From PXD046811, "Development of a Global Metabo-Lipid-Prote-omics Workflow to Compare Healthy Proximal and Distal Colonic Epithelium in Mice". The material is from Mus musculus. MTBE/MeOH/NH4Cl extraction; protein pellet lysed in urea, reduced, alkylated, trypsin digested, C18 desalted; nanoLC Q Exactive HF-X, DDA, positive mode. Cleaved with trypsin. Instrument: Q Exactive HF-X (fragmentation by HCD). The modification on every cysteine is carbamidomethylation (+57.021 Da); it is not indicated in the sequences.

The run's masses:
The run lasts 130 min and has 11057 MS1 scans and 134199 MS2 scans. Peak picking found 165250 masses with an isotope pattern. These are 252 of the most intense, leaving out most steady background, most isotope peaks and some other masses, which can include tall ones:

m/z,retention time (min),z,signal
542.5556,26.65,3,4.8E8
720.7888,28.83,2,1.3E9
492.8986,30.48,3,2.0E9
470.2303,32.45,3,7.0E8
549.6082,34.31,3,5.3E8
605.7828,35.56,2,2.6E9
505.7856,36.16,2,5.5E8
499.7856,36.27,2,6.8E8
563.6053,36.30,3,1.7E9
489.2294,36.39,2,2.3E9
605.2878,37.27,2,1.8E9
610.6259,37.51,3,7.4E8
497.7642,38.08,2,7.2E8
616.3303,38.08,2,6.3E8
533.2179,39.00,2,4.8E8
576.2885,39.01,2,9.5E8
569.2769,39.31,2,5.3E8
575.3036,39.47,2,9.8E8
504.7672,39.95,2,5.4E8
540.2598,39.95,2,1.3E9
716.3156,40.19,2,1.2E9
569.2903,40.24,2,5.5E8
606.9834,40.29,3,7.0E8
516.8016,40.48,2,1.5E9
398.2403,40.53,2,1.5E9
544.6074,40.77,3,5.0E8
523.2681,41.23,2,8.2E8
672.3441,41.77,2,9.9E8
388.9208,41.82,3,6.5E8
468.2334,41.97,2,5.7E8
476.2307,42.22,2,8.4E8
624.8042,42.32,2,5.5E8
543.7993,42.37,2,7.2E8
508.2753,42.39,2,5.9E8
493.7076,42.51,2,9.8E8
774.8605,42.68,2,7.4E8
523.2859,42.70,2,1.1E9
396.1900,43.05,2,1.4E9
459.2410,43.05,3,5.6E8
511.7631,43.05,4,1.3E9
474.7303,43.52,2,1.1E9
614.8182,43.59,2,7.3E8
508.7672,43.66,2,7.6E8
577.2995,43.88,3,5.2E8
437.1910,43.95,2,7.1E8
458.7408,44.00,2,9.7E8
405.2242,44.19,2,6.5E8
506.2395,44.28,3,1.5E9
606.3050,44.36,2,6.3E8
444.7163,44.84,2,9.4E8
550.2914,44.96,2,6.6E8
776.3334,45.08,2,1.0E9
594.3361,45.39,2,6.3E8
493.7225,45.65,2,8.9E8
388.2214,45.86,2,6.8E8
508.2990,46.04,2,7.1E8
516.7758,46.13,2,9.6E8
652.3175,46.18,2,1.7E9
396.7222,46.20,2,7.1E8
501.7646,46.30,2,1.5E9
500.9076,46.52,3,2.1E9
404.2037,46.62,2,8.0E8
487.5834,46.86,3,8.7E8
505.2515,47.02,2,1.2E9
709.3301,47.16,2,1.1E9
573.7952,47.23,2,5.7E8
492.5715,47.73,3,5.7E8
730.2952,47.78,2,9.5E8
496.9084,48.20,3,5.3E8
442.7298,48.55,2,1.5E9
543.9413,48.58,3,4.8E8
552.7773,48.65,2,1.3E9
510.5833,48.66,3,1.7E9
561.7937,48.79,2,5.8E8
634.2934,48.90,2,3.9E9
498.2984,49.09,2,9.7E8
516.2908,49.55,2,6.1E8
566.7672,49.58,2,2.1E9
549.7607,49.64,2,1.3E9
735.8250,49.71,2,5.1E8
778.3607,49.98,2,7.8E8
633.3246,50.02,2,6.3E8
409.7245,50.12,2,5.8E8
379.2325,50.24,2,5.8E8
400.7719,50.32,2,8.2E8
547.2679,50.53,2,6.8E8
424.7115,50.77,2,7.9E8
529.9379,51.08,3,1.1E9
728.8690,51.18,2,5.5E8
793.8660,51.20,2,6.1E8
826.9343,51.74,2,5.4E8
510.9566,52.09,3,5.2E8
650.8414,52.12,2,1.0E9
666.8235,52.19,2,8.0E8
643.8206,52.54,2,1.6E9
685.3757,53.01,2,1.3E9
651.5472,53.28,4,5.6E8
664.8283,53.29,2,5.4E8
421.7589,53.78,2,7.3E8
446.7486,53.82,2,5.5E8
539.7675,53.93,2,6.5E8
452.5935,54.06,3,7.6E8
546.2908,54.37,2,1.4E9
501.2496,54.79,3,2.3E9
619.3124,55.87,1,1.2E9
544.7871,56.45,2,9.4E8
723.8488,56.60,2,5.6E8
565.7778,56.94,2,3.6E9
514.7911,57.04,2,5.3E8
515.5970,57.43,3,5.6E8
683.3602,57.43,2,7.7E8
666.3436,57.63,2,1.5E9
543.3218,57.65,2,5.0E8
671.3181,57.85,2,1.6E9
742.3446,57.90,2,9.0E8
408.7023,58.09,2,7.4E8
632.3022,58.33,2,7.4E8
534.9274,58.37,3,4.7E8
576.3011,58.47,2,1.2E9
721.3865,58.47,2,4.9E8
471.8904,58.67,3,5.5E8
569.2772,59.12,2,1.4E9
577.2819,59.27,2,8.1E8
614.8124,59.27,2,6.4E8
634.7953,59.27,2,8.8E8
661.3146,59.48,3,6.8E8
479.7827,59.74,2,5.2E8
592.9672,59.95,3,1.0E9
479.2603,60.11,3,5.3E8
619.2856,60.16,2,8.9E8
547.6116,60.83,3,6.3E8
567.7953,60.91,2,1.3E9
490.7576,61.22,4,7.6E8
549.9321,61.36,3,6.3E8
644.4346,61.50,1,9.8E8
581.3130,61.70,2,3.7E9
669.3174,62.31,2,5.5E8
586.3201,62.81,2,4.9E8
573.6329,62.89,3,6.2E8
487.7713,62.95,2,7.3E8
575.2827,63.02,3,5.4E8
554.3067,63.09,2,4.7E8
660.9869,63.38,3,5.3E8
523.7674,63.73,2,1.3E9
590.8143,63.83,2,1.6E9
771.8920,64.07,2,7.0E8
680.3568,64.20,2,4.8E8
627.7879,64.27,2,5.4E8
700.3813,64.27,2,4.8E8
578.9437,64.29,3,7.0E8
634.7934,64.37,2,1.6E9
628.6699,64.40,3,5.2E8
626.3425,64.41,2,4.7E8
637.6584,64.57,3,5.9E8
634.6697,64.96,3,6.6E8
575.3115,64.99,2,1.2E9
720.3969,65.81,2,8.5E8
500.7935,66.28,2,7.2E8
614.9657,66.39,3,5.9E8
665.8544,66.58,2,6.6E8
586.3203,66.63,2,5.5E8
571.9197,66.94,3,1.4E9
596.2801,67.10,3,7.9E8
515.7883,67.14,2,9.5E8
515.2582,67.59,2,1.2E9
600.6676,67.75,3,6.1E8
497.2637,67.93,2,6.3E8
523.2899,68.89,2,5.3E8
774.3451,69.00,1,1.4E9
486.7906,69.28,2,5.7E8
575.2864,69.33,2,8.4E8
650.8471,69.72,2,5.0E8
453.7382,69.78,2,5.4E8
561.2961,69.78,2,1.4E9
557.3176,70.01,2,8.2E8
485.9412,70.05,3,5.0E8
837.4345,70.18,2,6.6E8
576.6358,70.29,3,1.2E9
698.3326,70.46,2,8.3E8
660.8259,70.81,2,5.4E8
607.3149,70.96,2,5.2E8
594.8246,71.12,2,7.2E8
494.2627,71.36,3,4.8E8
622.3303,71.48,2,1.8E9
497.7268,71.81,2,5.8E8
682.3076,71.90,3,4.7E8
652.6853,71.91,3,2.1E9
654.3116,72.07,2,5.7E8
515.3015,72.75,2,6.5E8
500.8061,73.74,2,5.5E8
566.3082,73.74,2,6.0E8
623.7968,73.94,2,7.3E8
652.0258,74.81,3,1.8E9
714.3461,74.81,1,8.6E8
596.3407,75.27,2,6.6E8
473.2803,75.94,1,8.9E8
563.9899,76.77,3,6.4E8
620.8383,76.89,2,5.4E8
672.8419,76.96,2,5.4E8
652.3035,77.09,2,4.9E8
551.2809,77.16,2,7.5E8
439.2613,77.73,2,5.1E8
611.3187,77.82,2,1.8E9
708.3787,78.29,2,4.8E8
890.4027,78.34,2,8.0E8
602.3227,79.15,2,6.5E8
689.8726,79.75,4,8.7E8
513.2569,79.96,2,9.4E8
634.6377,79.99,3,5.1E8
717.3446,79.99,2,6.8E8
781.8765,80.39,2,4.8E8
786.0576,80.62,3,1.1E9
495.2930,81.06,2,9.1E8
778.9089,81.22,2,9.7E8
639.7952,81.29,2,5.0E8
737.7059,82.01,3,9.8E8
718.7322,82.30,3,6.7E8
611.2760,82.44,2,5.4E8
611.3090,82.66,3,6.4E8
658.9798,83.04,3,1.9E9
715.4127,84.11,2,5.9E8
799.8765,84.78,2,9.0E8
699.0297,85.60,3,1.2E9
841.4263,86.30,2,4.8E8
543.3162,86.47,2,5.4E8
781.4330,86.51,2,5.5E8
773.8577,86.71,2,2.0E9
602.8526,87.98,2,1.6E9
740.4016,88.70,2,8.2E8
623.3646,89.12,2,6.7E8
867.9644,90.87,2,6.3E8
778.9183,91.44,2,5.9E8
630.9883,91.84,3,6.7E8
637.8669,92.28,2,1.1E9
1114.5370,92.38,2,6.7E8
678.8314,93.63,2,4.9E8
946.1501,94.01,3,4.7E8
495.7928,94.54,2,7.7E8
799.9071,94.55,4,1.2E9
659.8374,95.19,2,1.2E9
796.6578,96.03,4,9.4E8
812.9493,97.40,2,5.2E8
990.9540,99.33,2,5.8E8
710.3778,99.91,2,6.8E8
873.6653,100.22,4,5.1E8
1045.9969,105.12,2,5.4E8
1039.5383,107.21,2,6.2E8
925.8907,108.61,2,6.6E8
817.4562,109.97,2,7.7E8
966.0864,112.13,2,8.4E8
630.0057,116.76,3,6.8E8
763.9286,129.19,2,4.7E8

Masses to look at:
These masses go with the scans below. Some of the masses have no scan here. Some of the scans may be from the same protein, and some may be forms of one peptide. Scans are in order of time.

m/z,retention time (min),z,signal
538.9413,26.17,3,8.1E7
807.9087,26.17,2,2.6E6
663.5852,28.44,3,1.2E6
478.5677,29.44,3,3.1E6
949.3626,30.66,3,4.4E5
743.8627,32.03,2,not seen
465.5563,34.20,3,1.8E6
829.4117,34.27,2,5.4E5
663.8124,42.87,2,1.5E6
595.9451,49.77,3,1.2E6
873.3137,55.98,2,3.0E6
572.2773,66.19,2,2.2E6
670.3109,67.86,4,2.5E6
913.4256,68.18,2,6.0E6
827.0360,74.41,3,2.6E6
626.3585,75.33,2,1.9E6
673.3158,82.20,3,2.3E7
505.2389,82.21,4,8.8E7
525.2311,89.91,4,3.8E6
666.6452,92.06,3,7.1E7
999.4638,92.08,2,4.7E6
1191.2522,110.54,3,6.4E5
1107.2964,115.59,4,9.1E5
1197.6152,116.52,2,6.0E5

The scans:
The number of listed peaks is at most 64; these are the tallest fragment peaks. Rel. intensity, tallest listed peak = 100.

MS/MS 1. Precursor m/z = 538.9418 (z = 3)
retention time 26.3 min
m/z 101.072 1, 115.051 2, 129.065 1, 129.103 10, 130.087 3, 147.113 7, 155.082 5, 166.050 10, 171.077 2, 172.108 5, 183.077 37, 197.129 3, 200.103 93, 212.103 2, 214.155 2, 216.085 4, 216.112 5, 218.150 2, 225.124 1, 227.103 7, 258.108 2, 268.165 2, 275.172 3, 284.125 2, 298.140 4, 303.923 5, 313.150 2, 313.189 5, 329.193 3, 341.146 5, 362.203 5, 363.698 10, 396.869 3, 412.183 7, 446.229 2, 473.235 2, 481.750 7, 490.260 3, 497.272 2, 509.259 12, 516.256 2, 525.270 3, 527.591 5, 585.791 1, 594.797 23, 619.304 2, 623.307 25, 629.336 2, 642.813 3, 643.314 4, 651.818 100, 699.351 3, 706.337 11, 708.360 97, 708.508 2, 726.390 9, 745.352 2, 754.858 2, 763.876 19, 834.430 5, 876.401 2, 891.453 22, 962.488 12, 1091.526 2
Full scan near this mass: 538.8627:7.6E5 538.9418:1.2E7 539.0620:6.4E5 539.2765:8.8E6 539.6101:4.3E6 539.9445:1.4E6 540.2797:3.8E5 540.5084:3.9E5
Best candidate: AQIGGPEAGKSEQSGAK (prob. 99%)
What each peak is:
- 651.818: y14²⁺
- 708.360: y15²⁺
- 200.103: b2
- 183.077: b2-NH3
- 623.307: y13²⁺
- 594.797: y12²⁺
- 891.453: y9
- 763.876: y16-NH3²⁺
- 962.488: y10
- 706.337: y7
- 129.103: y1-H2O
- 147.113: y1
- 227.103: internal PE
- 481.750: y10²⁺
- 155.082: internal GP
- 172.108: a2
- 362.203: y4
- 313.189: b3
- 341.146: internal GGPE
- 834.430: y8
- 298.140: internal PEA
- 643.314: y14-H2O²⁺+i
- 642.813: y14-H2O²⁺
- 699.351: y15-H2O²⁺
- 130.087: y1-NH3
- 490.260: y5
- 275.172: y3
- 218.150: y2
- 284.125: internal GPE
- 1091.526: y11
- 446.229: y9²⁺
- 212.103: internal GGP
- 115.051: internal GG
- 619.304: y6
- 473.235: y5-NH3
- 258.108: internal EQ
- 129.065: internal AG
- 101.072: imm(Q)
- 585.791: y12-H2O²⁺

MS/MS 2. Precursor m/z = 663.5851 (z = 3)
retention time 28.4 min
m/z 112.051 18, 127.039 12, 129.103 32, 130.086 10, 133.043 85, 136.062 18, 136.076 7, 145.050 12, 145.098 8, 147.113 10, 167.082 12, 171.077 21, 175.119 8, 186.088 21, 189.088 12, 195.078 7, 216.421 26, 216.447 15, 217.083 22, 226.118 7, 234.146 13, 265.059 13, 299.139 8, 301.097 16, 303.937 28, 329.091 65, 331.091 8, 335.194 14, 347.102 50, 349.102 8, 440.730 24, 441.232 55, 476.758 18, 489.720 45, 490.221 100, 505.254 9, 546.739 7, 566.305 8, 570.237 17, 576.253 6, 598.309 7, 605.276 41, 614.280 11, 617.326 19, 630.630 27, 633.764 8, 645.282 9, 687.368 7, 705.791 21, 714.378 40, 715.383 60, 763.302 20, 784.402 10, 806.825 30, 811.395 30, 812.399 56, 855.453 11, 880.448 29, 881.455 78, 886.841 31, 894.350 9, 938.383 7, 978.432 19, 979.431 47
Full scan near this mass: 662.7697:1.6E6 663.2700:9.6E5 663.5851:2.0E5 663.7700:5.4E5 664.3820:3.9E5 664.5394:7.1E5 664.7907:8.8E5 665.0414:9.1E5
Best candidate: TDCSDGSDEKNCDCGLR (prob. 90%)
What each peak is:
- 133.043: imm(C(cam))
- 886.841: y15²⁺
- 806.825: y14²⁺
- 217.083: b2
- 705.791: y12²⁺
- 763.302: y13²⁺
- 189.088: a2
- 505.254: y4
- 894.350: y7
- 633.764: y10²⁺
- 175.119: y1
- 576.253: y9²⁺

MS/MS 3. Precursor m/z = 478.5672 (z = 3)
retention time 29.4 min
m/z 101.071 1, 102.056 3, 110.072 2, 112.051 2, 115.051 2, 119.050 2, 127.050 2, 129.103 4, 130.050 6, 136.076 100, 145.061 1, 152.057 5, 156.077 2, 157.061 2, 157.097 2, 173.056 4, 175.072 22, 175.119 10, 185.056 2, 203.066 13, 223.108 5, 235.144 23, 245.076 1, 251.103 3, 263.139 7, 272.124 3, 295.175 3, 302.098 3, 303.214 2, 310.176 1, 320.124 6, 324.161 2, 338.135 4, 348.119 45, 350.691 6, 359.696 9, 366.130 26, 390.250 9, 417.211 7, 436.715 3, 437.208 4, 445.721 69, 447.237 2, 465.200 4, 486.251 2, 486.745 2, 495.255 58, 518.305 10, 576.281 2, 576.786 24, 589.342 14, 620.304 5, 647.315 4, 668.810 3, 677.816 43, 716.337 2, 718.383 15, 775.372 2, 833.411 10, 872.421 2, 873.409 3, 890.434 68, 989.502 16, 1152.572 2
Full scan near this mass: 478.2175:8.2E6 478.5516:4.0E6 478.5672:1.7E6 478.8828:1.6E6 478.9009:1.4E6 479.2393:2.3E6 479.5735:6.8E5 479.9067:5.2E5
Best candidate: KWEQSGAAEHYK (prob. 99%)
What each peak is:
- 136.076: imm(Y)
- 647.315: y5
- 129.103: y1-H2O
- 102.056: imm(E)
- 775.372: y7
- 447.237: y3
- 110.072: imm(H)
- 324.161: y5²⁺
- 716.337: b6
- 576.281: y4
- 310.176: y2
- 101.071: imm(Q)

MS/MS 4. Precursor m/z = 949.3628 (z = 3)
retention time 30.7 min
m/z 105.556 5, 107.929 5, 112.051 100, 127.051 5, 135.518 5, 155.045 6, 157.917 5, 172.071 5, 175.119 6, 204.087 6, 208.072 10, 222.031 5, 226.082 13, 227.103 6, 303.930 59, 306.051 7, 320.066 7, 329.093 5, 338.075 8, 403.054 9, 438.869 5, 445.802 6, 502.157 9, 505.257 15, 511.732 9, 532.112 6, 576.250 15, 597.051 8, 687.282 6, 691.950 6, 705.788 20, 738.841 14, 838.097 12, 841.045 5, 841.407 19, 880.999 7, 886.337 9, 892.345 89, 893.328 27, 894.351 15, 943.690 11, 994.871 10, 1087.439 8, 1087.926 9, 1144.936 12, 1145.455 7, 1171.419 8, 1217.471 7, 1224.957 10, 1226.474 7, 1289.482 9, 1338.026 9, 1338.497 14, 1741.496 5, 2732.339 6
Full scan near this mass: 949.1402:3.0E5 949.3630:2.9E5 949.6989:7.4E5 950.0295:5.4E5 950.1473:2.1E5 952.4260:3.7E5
Against scan 2, the neutral mass is about 857.33 Da heavier. Recurring here: that scan's y1, y4, y7, y9²⁺ and y12²⁺.
Best candidate: GNPECDGKTDCSDGSDEKNCDCGLR (prob. 99%)
What each peak is:
- 892.345: y23³⁺
- 705.788: y12²⁺
- 576.250: y9²⁺
- 505.257: y4
- 894.351: y7
- 1144.936: y20²⁺
- 943.690: precursor-NH3³⁺
- 994.871: y17²⁺
- 1224.957: y21²⁺
- 511.732: y8²⁺
- 502.157: internal PECD
- 1289.482: y22²⁺
- 1338.026: y23²⁺
- 1171.419: b21²⁺
- 1087.439: y19²⁺
- 175.119: y1
- 155.045: b2-NH3
- 172.071: b2

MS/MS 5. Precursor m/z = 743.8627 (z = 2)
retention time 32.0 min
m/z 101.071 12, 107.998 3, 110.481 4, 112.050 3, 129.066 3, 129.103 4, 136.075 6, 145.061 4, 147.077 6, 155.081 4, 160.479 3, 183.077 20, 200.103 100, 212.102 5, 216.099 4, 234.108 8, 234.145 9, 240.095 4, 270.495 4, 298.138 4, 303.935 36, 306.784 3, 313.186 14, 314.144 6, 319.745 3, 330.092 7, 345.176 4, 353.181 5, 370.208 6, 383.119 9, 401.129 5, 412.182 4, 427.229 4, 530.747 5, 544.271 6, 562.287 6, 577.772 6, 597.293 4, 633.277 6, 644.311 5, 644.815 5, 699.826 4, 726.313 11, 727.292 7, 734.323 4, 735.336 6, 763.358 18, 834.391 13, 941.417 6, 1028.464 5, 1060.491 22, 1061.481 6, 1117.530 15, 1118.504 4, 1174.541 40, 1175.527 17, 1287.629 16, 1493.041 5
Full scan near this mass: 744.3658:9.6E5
Relative to scan 1, this peptide measures about 128.09 Da lighter. Shared peaks include that scan's b2 and b3. Shifted by that mass, divided by the ion's charge: that scan's y3 to 147.077 (y2 here), y4 to 234.108 (y3 here), y9 to 763.358 (y8 here), y10 to 834.391 (y9 here), y12²⁺ to 530.747 (y11²⁺ here).
Best candidate: AQIGGPEAGKSEQSGA (prob. 99%)
What each peak is:
- 200.103: b2
- 1174.541: y13
- 1060.491: y11
- 183.077: b2-NH3
- 763.358: y8
- 1287.629: y14
- 1117.530: y12
- 313.186: b3
- 834.391: y9
- 101.071: imm(Q)
- 234.108: y3
- 735.336: precursor-NH3²⁺
- 370.208: b4
- 147.077: y2
- 530.747: y11²⁺
- 644.815: y14²⁺+i
- 212.102: internal GGP
- 353.181: b4-NH3
- 644.311: y14²⁺
- 155.081: internal GP
- 345.176: internal KSE
- 145.061: internal SG
- 427.229: b5
- 298.138: internal PEA
- 699.826: y15-NH3²⁺
- 216.099: y3-H2O
- 129.066: y2-H2O

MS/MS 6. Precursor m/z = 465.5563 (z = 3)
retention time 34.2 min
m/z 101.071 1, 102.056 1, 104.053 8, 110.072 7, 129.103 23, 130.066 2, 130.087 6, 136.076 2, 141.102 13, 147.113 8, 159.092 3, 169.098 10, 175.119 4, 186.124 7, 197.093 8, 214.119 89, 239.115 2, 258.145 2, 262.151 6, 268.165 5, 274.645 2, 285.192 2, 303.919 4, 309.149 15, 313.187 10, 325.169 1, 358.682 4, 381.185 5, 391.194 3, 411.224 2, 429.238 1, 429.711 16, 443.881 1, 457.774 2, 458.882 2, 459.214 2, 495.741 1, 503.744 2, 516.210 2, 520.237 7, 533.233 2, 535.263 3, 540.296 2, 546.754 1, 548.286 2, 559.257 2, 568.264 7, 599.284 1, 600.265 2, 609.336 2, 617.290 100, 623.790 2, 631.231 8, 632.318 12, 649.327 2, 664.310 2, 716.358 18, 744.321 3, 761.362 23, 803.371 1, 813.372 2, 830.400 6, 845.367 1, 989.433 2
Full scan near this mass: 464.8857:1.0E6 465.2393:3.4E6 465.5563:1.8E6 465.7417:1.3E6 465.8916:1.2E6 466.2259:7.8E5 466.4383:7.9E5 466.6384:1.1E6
Best candidate: MKEREEMWQK (prob. 90%)
What each peak is:
- 129.103: y1-H2O
- 632.318: y9²⁺
- 147.113: y1
- 104.053: imm(M)
- 568.264: y8²⁺
- 130.087: y1-NH3
- 159.092: imm(W)
- 559.257: y8-H2O²⁺
- 503.744: y7²⁺
- 258.145: y2-NH3
- 101.071: imm(Q)
- 102.056: imm(E)
- 803.371: b6

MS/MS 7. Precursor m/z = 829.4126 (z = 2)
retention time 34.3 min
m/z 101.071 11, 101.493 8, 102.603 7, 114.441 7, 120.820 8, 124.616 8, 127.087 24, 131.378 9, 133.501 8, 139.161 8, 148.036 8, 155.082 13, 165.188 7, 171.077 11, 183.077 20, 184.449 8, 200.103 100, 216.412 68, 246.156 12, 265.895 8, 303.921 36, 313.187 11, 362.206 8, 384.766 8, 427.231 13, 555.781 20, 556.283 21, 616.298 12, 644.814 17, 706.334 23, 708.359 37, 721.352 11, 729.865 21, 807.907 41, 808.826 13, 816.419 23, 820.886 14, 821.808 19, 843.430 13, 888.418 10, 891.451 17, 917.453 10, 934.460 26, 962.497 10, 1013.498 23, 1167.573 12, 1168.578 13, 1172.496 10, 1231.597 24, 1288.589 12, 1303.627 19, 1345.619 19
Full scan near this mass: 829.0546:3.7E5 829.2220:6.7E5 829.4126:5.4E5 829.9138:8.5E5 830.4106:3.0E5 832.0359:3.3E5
Best candidate: no peptide assigned

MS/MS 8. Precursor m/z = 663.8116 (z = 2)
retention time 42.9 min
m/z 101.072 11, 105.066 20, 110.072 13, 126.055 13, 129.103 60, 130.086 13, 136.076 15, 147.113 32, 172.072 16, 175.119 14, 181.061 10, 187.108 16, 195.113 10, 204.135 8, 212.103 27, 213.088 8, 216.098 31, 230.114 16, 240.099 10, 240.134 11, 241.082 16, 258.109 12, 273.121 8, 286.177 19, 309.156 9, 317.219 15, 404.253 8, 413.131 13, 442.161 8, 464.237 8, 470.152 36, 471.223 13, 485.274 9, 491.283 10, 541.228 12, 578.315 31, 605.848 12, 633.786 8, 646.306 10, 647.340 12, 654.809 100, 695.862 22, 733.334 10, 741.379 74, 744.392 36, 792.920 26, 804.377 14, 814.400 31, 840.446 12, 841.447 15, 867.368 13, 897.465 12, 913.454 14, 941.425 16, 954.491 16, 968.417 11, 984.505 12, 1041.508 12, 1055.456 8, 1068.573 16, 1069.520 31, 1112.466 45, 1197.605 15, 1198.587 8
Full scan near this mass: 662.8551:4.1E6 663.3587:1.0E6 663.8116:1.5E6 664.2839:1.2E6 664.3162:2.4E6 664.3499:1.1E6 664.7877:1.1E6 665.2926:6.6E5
Best candidate: QEDGGVYSSSGLK (prob. 99%)
What each peak is:
- 654.809: precursor-H2O²⁺
- 741.379: y7
- 129.103: y1-H2O
- 470.152: b5-NH3
- 147.113: y1
- 578.315: y6
- 1069.520: y11
- 230.114: a2
- 954.491: y10
- 241.082: b2-NH3
- 136.076: imm(Y)
- 317.219: y3
- 130.086: y1-NH3
- 413.131: b4-NH3
- 258.109: b2
- 840.446: y8
- 897.465: y9
- 101.072: a1
- 240.099: b2-H2O
- 491.283: y5
- 404.253: y4

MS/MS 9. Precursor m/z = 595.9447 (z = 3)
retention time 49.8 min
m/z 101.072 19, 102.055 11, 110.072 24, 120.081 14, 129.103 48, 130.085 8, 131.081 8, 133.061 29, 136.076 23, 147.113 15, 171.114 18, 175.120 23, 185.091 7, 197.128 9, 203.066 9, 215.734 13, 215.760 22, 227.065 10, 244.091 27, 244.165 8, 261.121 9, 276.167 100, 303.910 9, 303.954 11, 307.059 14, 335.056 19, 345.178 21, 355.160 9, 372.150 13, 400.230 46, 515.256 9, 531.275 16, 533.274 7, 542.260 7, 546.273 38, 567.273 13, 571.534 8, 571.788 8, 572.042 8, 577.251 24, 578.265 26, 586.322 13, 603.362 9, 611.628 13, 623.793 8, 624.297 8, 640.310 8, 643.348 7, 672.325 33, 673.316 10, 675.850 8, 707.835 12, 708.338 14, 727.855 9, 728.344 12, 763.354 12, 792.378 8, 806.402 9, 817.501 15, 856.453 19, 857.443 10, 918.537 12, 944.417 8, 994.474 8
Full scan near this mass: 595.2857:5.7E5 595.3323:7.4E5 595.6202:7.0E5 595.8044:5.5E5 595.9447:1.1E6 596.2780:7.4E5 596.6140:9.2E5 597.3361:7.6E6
Best candidate: DQQAPYYNYKDPAGR (prob. 99%)
What each peak is:
- 400.230: y4
- 672.325: y11²⁺
- 244.091: b2
- 175.120: y1
- 136.076: imm(Y)
- 101.072: imm(Q)
- 708.338: y12²⁺+i
- 372.150: b3
- 707.835: y12²⁺
- 763.354: y13-NH3²⁺
- 227.065: b2-NH3
- 515.256: y5
- 806.402: y7
- 624.297: y10²⁺+i
- 623.793: y10²⁺
- 643.348: y6
- 542.260: y9²⁺

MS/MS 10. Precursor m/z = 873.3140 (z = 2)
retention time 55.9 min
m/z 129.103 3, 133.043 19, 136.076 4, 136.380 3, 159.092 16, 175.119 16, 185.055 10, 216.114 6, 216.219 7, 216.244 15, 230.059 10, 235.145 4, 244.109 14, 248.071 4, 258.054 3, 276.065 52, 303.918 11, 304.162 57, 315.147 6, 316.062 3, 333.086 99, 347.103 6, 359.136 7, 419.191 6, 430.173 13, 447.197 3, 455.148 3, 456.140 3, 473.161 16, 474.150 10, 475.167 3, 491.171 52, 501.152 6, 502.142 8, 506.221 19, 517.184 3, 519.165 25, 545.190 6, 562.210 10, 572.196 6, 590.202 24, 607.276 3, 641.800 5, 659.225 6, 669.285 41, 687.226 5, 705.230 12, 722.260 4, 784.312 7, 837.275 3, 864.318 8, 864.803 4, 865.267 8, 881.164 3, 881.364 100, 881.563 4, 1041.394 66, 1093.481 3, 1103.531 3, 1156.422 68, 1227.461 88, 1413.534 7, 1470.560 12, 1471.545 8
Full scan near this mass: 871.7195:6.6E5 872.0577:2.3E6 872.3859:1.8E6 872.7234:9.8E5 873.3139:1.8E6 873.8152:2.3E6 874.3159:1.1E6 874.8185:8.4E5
Best candidate: CDGWADCPDYSDER (prob. 99%)
What each peak is:
- 881.364: y7
- 333.086: b3
- 1227.461: y10
- 1156.422: y9
- 1041.394: y8
- 304.162: y2
- 276.065: b2
- 491.171: a4
- 669.285: y5
- 519.165: b4
- 590.202: b5
- 133.043: a1
- 506.221: y4
- 159.092: imm(W)
- 175.119: y1
- 244.109: internal GW
- 430.173: internal DGWA
- 1470.560: y12
- 705.230: b6
- 562.210: a5
- 865.267: b7
- 359.136: internal DGW
- 1413.534: y11
- 784.312: y6
- 501.152: b4-H2O
- 216.114: internal GW-CO
- 572.196: b5-H2O
- 347.103: internal ADC
- 315.147: internal GWA
- 419.191: y3
- 687.226: b6-H2O
- 136.076: imm(Y)
- 248.071: a2
- 864.803: precursor-NH3²⁺
- 258.054: b2-H2O

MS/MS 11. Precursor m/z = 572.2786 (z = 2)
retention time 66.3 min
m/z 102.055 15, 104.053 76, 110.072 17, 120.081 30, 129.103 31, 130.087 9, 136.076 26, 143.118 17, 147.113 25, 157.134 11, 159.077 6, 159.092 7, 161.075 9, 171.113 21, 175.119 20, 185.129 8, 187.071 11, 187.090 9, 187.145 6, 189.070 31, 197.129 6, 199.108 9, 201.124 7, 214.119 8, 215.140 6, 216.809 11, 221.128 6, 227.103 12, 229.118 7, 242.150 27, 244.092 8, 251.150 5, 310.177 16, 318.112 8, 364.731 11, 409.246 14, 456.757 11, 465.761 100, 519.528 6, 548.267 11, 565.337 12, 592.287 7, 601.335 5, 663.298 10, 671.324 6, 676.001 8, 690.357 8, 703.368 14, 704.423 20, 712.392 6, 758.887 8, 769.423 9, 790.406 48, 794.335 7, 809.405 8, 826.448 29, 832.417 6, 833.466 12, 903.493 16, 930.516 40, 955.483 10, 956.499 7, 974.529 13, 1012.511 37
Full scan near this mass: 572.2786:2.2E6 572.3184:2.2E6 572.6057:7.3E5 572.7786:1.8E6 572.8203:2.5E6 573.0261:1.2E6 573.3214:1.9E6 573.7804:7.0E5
Best candidate: MGEGGFGVVYK (prob. 99%)
What each peak is:
- 104.053: imm(M)
- 1012.511: y10
- 189.070: b2
- 129.103: y1-H2O
- 120.081: imm(F)
- 826.448: y8
- 136.076: imm(Y)
- 147.113: y1
- 310.177: y2
- 102.055: imm(E)
- 409.246: y3
- 565.337: y5
- 955.483: y9
- 130.087: y1-NH3
- 161.075: a2
- 769.423: y7
- 318.112: b3
- 244.092: internal GEG

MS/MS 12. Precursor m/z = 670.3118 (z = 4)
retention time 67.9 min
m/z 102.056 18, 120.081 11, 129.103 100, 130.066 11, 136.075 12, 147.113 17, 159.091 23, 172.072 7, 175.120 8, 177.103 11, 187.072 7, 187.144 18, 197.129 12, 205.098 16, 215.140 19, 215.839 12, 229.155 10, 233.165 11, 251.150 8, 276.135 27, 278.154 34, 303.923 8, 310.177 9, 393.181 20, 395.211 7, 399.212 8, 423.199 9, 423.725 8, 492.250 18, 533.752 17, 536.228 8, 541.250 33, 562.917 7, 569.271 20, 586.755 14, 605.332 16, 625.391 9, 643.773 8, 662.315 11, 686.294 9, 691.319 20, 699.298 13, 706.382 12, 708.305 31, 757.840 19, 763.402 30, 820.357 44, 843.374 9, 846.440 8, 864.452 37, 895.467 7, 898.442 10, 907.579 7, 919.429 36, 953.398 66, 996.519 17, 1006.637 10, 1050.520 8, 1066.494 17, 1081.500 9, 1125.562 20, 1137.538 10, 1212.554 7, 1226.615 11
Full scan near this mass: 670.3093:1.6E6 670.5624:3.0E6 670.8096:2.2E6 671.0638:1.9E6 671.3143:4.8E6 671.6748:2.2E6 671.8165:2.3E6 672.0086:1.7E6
Best candidate: AKHTQESCETWGVNGETGTLVDMK (prob. 99%)
What each peak is:
- 129.103: y1-H2O
- 864.452: y8
- 278.154: y2
- 708.305: b12²⁺
- 763.402: y7
- 159.091: imm(W)
- 393.181: y3
- 757.840: b13²⁺
- 492.250: y4
- 102.056: imm(E)
- 147.113: y1
- 605.332: y5
- 586.755: b10²⁺
- 699.298: b12-H2O²⁺
- 706.382: y6
- 843.374: b15²⁺
- 423.725: y8-H2O²⁺
- 536.228: b9²⁺
- 846.440: y8-H2O
- 1050.520: y10

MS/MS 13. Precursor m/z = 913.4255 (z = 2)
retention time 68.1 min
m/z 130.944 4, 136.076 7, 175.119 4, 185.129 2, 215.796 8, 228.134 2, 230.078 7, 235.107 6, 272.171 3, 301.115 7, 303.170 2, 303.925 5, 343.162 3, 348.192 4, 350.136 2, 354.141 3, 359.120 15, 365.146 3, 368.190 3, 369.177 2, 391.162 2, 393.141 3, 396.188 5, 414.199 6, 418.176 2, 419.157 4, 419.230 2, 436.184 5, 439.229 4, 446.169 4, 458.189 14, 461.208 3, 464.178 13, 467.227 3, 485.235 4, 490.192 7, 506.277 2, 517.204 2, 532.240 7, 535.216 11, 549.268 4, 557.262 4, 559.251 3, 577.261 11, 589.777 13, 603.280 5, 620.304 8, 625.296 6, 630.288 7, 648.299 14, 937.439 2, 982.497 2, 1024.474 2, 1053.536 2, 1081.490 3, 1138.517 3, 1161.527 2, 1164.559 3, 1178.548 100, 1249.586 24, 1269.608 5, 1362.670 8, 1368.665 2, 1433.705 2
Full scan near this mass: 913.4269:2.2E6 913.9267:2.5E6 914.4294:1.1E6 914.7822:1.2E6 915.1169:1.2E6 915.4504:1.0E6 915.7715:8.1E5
Best candidate: GGDYALAPGSQSSEMSLR (prob. 99%)
What each peak is:
- 1178.548: y11
- 1249.586: y12
- 648.299: b7
- 464.178: b5
- 589.777: y11²⁺
- 577.261: b6
- 620.304: a7
- 1362.670: y13
- 136.076: imm(Y)
- 230.078: b3
- 630.288: b7-H2O
- 235.107: internal YA
- 625.296: y12²⁺
- 436.184: a5
- 549.268: a6
- 175.119: y1
- 348.192: internal YAL
- 446.169: b5-H2O
- 559.251: b6-H2O
- 365.146: a4
- 1081.490: y10
- 393.141: b4
- 461.208: internal EMSL
- 506.277: y4
- 185.129: internal AL
- 1161.527: y11-NH3
- 419.230: internal YALA
- 1433.705: y14
- 937.439: y8
- 350.136: internal DYA
- 1024.474: y9

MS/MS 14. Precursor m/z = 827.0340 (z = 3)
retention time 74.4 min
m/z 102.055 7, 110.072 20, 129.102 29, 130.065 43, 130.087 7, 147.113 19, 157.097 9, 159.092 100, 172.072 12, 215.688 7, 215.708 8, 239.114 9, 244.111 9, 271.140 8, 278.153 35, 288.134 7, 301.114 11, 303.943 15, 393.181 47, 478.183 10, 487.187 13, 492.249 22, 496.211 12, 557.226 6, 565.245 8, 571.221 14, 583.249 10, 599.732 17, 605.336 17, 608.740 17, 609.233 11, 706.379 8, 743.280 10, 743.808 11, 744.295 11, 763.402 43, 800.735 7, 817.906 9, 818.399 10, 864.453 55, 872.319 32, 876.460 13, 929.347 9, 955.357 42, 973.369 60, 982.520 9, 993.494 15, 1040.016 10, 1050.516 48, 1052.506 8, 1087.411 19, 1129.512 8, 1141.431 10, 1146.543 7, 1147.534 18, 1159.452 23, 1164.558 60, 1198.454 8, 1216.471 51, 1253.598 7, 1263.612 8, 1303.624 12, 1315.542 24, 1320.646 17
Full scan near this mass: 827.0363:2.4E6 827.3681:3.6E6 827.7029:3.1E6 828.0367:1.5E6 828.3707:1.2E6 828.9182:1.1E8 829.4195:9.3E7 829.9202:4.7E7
Against scan 12, the neutral mass is about 199.14 Da lighter. Recurring here: that scan's y2, y3, y4, y5, y6, y7, y8 and y10. Moved by the same mass, divided by the ion's charge: scan 12's b10²⁺ to 487.187 (b8²⁺ here), b12²⁺ to 608.740 (b10²⁺ here), b15²⁺ to 743.808 (b13²⁺ here).
Best candidate: HTQESCETWGVNGETGTLVDMK (prob. 99%)
What each peak is:
- 159.092: imm(W)
- 973.369: b8
- 1164.558: y11
- 864.453: y8
- 1216.471: b10
- 1050.516: y10
- 393.181: y3
- 763.402: y7
- 955.357: b8-H2O
- 278.153: y2
- 872.319: b7
- 129.102: y1-H2O
- 1315.542: b11
- 1159.452: b9
- 492.249: y4
- 110.072: imm(H)
- 147.113: y1
- 1147.534: y11-NH3
- 1320.646: y13
- 599.732: b10-H2O²⁺
- 608.740: b10²⁺
- 605.336: y5
- 993.494: y9
- 571.221: b9-H2O²⁺
- 487.187: b8²⁺
- 172.072: internal NG
- 496.211: b4
- 1303.624: y13-NH3
- 743.808: b13²⁺
- 301.114: internal NGE
- 1141.431: b9-H2O
- 743.280: b6
- 583.249: b5
- 478.183: b8-H2O²⁺
- 244.111: internal WG
- 239.114: b2
- 157.097: internal GV
- 271.140: internal GVN
- 1198.454: b10-H2O
- 1263.612: y12
- 706.379: y6
- 1146.543: y11-H2O
- 288.134: internal TW
- 102.055: imm(E)
- 130.087: y1-NH3

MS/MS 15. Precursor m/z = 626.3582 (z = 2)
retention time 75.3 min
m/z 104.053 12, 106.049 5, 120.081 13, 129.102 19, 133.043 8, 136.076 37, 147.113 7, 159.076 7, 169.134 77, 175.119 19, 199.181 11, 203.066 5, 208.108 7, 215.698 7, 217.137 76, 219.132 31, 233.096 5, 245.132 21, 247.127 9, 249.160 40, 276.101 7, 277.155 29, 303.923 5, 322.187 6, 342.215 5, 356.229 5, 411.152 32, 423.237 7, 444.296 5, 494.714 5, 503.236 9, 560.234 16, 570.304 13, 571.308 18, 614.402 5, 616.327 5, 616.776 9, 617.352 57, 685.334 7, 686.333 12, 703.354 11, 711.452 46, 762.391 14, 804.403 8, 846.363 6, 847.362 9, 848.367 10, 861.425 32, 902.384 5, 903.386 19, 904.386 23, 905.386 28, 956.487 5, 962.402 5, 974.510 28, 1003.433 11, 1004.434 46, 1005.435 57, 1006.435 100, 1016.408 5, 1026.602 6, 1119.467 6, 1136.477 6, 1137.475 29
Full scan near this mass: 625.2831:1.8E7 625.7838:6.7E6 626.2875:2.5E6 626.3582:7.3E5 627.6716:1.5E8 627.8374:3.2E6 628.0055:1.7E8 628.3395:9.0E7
Best candidate: QPSDLPGIVAVR (prob. 90%)
What each peak is:
- 617.352: precursor-H2O²⁺
- 711.452: y7
- 411.152: b4-NH3
- 175.119: y1
- 208.108: b2-H2O
- 1026.602: y10
- 356.229: y7²⁺
- 614.402: y6
- 444.296: y4

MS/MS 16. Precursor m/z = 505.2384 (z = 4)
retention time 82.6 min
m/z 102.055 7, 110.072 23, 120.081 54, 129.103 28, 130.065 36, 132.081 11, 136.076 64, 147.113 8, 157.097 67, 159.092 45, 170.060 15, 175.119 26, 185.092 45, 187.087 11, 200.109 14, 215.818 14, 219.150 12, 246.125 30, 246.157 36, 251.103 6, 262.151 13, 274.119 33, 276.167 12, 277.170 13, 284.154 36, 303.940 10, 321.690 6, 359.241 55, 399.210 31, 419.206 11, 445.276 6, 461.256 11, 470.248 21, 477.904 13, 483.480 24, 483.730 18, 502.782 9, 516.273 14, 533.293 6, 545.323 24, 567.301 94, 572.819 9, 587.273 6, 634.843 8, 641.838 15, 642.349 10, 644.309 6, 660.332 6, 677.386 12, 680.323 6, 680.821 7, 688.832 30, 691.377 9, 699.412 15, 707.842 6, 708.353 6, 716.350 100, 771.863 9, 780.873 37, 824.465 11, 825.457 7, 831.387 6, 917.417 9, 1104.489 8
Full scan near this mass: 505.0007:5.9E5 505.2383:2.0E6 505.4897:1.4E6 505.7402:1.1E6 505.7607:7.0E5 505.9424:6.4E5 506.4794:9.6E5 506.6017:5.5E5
Best candidate: SPSWEPFRDWYPAHSR (prob. 99%)
What each peak is:
- 716.350: y11²⁺
- 567.301: y5
- 157.097: a2
- 136.076: imm(Y)
- 120.081: imm(F)
- 185.092: b2
- 159.092: imm(W)
- 780.873: y12²⁺
- 284.154: y5²⁺
- 274.119: internal SW
- 399.210: y3
- 246.125: internal SW-CO
- 175.119: y1
- 483.480: y15⁴⁺
- 110.072: imm(H)
- 470.248: y4
- 483.730: y15⁴⁺+i
- 200.109: y3²⁺
- 262.151: y2
- 477.904: y11³⁺
- 419.206: internal FRD
- 771.863: y12-H2O²⁺
- 102.055: imm(E)
- 707.842: y11-NH3²⁺
- 644.309: y15³⁺

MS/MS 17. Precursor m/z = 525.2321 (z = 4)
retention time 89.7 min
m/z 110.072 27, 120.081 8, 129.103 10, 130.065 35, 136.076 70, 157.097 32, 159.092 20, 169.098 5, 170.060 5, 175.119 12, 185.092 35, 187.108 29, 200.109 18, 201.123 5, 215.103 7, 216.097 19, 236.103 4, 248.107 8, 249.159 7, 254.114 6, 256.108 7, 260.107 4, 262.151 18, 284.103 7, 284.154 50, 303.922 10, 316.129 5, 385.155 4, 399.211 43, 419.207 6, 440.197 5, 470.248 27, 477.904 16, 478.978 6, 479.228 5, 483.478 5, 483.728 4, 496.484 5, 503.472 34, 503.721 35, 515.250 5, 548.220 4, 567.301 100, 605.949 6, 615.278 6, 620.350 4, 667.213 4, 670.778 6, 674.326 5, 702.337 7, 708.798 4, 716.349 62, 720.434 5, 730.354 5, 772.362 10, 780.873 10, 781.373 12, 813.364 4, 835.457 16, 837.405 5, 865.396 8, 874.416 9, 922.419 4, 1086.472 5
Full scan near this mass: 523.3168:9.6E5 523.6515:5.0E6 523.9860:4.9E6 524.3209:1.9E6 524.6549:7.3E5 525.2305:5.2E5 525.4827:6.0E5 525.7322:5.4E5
Relative to scan 16, this peptide measures about 79.97 Da heavier. Shared peaks include scan 16's y3, y3²⁺, y4, y5, y5²⁺, y11²⁺, y11³⁺ and y12²⁺. Moved by the same mass, divided by the ion's charge: that scan's y15⁴⁺ to 503.472.
Best candidate: SPS(ph)WEPFRDWYPAHSR (prob. 65%); S(ph)PSWEPFRDWYPAHSR (prob. 30%)
What each peak is (first sequence):
- 567.301: y5
- 136.076: imm(Y)
- 716.349: y11²⁺
- 284.154: y5²⁺
- 399.211: y3
- 503.721: y15⁴⁺+i
- 185.092: b2
- 503.472: y15⁴⁺
- 157.097: a2
- 110.072: imm(H)
- 470.248: y4
- 159.092: imm(W)
- 262.151: y2
- 200.109: y3²⁺
- 477.904: y11³⁺
- 175.119: y1
- 781.373: y12²⁺+i
- 772.362: y12-NH3²⁺
- 780.873: y12²⁺
- 120.081: imm(F)
- 865.396: y13-NH3²⁺
- 702.337: internal PFRDW
- 254.114: b3-H3PO4
- 419.207: internal FRD
- 440.197: b4-H3PO4
- 169.098: internal PA
- 316.129: internal WE
- 667.213: b5
- 813.364: b7-H3PO4

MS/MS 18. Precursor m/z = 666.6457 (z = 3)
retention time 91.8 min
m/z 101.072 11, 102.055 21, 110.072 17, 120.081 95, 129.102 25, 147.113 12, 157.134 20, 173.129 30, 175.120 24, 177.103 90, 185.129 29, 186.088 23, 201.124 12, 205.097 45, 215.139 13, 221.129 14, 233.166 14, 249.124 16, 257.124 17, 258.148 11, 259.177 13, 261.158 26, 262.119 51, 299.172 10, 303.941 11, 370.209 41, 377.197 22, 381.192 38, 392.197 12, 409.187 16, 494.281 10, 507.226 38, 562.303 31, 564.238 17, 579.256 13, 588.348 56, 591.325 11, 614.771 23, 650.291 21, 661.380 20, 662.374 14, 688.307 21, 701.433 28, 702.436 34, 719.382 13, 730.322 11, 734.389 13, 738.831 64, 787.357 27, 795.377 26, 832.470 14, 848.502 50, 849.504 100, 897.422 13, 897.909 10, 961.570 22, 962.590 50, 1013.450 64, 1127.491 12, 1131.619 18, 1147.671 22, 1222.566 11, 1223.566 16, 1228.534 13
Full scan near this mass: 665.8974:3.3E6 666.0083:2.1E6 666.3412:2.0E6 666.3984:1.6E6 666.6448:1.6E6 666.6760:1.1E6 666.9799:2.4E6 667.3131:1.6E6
Best candidate: GFGFITFTNPEHASDAMR (prob. 99%)
What each peak is:
- 120.081: imm(F)
- 177.103: a2
- 1013.450: y9
- 738.831: y13²⁺
- 262.119: b3
- 205.097: b2
- 507.226: y9²⁺
- 381.192: a4
- 787.357: y7
- 795.377: y14²⁺
- 175.120: y1
- 614.771: y11²⁺
- 377.197: y3
- 688.307: y12²⁺
- 102.055: imm(E)
- 650.291: y6
- 110.072: imm(H)
- 409.187: b4
- 249.124: internal TF
- 221.129: internal TF-CO
- 215.139: internal IT
- 579.256: y5
- 897.422: y16²⁺
- 1228.534: y11
- 1127.491: y10
- 730.322: y13-NH3²⁺
Further peaks fit a co-eluting peptide: FRSETITEEELVGLMNK, 3+, precursor 666.01. Ions: y1 147.113, y2 261.158, y3 392.197, y5 562.303, b6 734.389, b10 1222.566

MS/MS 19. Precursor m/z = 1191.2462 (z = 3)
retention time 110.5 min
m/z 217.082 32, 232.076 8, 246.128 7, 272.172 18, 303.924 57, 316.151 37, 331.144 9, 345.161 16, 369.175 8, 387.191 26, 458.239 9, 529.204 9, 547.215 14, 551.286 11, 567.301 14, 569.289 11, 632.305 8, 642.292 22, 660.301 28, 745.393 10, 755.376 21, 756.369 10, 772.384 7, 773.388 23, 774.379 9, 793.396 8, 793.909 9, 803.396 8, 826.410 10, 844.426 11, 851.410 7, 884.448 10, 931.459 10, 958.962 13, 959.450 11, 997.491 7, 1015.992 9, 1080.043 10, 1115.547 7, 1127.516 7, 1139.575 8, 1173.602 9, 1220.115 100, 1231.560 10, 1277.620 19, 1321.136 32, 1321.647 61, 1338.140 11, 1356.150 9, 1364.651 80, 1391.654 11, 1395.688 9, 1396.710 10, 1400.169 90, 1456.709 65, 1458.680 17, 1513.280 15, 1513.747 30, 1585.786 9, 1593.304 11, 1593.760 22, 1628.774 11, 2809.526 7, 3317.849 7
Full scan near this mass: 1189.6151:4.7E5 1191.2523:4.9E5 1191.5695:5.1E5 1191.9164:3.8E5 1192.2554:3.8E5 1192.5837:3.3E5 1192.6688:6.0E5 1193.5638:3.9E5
Best candidate: SEVACLLASSDPLAQISEDKPYAELWMGTHPR (prob. 90%)
What each peak is:
- 1220.115: y21²⁺
- 1400.169: y25²⁺
- 1364.651: y24²⁺
- 1456.709: y26²⁺
- 1321.647: y23²⁺+i
- 316.151: b3
- 217.082: b2
- 1321.136: y23²⁺
- 660.301: b6
- 387.191: b4
- 773.388: b7
- 642.292: b6-H2O
- 755.376: b7-H2O
- 1277.620: y22²⁺
- 272.172: y2
- 345.161: internal ACL
- 1513.280: y27²⁺
- 567.301: y5
- 547.215: b5
- 958.962: y16²⁺
- 1628.774: y29²⁺
- 1593.304: y28²⁺
- 1391.654: y25-NH3²⁺
- 844.426: b8
- 745.393: a7
- 931.459: b9
- 826.410: b8-H2O
- 1585.786: y13
- 529.204: b5-H2O
- 1356.150: y24-NH3²⁺
- 331.144: internal VAC
- 232.076: internal AC
- 793.396: y13²⁺
- 632.305: a6
- 369.175: b4-H2O
- 997.491: y8

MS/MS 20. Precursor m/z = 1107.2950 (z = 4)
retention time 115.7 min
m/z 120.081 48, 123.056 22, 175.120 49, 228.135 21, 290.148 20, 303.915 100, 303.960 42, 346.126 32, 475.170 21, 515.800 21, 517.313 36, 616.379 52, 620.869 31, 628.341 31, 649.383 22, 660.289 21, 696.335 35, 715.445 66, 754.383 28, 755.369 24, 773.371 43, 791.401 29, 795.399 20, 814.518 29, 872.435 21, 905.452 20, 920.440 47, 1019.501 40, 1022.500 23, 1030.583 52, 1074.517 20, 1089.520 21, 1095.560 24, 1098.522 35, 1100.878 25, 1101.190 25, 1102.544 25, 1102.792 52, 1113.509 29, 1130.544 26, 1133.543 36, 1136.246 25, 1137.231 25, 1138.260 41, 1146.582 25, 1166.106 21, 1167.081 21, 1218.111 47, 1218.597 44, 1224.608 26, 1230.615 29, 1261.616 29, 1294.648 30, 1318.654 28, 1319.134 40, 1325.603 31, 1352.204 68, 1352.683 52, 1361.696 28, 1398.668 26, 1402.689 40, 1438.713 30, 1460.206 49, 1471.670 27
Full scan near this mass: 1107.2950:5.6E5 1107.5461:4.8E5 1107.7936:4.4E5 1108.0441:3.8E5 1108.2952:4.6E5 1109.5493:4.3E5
Best candidate: (carb)-SSEEGKLFVGGLNFNTDEQALEDHFSSFGPISEVVVVKDR (prob. 25%); SSEEGK(carb)LFVGGLNFNTDEQALEDHFSSFGPISEVVVVKDR (prob. 5%)
What each peak is (first sequence):
- 715.445: y6
- 1102.792: precursor-H2O⁴⁺
- 1030.583: y9
- 616.379: y5
- 175.120: y1
- 120.081: imm(F)
- 1402.689: y25²⁺
- 517.313: y4
- 346.126: internal SEE
- 620.869: y11²⁺
- 1294.648: y23²⁺
- 814.518: y7
- 1230.615: b12-NH3
- 1361.696: b13
- 1022.500: y27³⁺
- 649.383: y12²⁺
- 515.800: y9²⁺
- 228.135: internal GGL
- 1166.106: y21²⁺
- 290.148: y2

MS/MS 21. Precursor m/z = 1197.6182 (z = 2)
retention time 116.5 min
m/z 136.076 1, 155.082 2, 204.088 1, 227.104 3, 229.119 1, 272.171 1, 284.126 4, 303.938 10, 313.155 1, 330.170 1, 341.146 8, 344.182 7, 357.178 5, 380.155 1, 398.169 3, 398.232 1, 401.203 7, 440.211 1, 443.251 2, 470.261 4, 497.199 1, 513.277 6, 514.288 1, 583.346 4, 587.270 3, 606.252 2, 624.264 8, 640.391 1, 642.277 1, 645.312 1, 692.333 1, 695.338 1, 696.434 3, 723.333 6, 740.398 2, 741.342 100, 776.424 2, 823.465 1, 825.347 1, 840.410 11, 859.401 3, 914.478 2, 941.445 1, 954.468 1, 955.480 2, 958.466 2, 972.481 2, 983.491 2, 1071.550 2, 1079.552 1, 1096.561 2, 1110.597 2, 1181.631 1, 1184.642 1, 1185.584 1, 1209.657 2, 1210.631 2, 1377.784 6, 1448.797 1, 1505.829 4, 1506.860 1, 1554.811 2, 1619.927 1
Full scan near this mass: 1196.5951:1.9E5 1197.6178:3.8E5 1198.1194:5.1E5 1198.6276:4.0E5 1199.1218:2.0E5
Best candidate: LDQILLN(deam)GNNITMLVPGGEGPEV (prob. 75%); LDQILLNGNN(deam)ITMLVPGGEGPEV (prob. 10%); LDQILLNGN(deam)NITMLVPGGEGPEV (prob. 10%)
What each peak is (first sequence):
- 741.342: y8
- 840.410: y9
- 341.146: internal PGGE
- 344.182: y3
- 401.203: y4
- 723.333: y8-H2O
- 357.178: b3
- 583.346: b5
- 470.261: b4
- 284.126: internal EGP
- 398.169: internal PGGEG
- 587.270: y6
- 227.104: internal PE
- 696.434: b6
- 155.082: internal PG
- 1554.811: b14
- 1096.561: b10
- 1209.657: b11
- 1185.584: y12
- 229.119: b2
- 1079.552: b10-NH3

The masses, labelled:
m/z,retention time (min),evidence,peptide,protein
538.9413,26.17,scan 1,AQIGGPEAGKSEQSGAK,Hspb1
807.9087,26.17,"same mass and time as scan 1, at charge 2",AQIGGPEAGKSEQSGAK,Hspb1
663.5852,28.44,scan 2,TDCSDGSDEKNCDCGLR,St14
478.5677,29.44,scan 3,KWEQSGAAEHYK,H2-D1
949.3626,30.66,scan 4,GNPECDGKTDCSDGSDEKNCDCGLR,St14
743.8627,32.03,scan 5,AQIGGPEAGKSEQSGA,Hspb1
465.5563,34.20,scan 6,MKEREEMWQK,Ppp2r5d
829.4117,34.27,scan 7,unknown,-
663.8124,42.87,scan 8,QEDGGVYSSSGLK,Fer
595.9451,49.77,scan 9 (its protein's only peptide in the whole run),DQQAPYYNYKDPAGR,Ctbs (rests on one peptide)
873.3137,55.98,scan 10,CDGWADCPDYSDER,St14
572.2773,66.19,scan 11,MGEGGFGVVYK,Irak4
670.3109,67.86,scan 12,AKHTQESCETWGVNGETGTLVDMK,Cct3
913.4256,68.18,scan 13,GGDYALAPGSQSSEMSLR,H2-D1 (or a close relative)
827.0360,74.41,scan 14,HTQESCETWGVNGETGTLVDMK,Cct3
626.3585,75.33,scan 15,QPSDLPGIVAVR,Capn5
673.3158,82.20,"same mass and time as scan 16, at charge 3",SPSWEPFRDWYPAHSR,Hspb1
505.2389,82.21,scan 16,SPSWEPFRDWYPAHSR,Hspb1
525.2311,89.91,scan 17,SPS(ph)WEPFRDWYPAHSR (site uncertain),Hspb1
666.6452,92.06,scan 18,GFGFITFTNPEHASDAMR,Rbm3
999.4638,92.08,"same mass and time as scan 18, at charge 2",GFGFITFTNPEHASDAMR,Rbm3
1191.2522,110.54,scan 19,SEVACLLASSDPLAQISEDKPYAELWMGTHPR,Mpi
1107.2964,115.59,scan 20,(carb)-SSEEGKLFVGGLNFNTDEQALEDHFSSFGPISEVVVVKDR (only a guess),"Rbm3, if the peptide is right"
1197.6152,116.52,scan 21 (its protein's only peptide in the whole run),LDQILLN(deam)GNNITMLVPGGEGPEV (site uncertain),Lsm5 (rests on one peptide)

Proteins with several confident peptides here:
- Scans 1, 5, 16 and 17: 3 peptides of Heat shock protein beta-1 (Hspb1, P14602). These scans cover residues 13-28 and 193-209 of its 209 residues.
- Scans 2, 4 and 10: 3 peptides of Suppressor of tumorigenicity 14 protein homolog (St14, P56677). These scans cover residues 471-484 and 583-607 of its 855 residues.
- Scans 3 and 13: 2 peptides of H-2 class I histocompatibility antigen, D-B alpha chain (H2-D1, P01899). These scans cover residues 170-181 and 341-358 of its 362 residues. 1 of the peptides could also come from a close relative.
- Scans 12 and 14: 2 peptides of T-complex protein 1 subunit gamma (Cct3, P80318). These scans cover residues 468-491 of its 545 residues.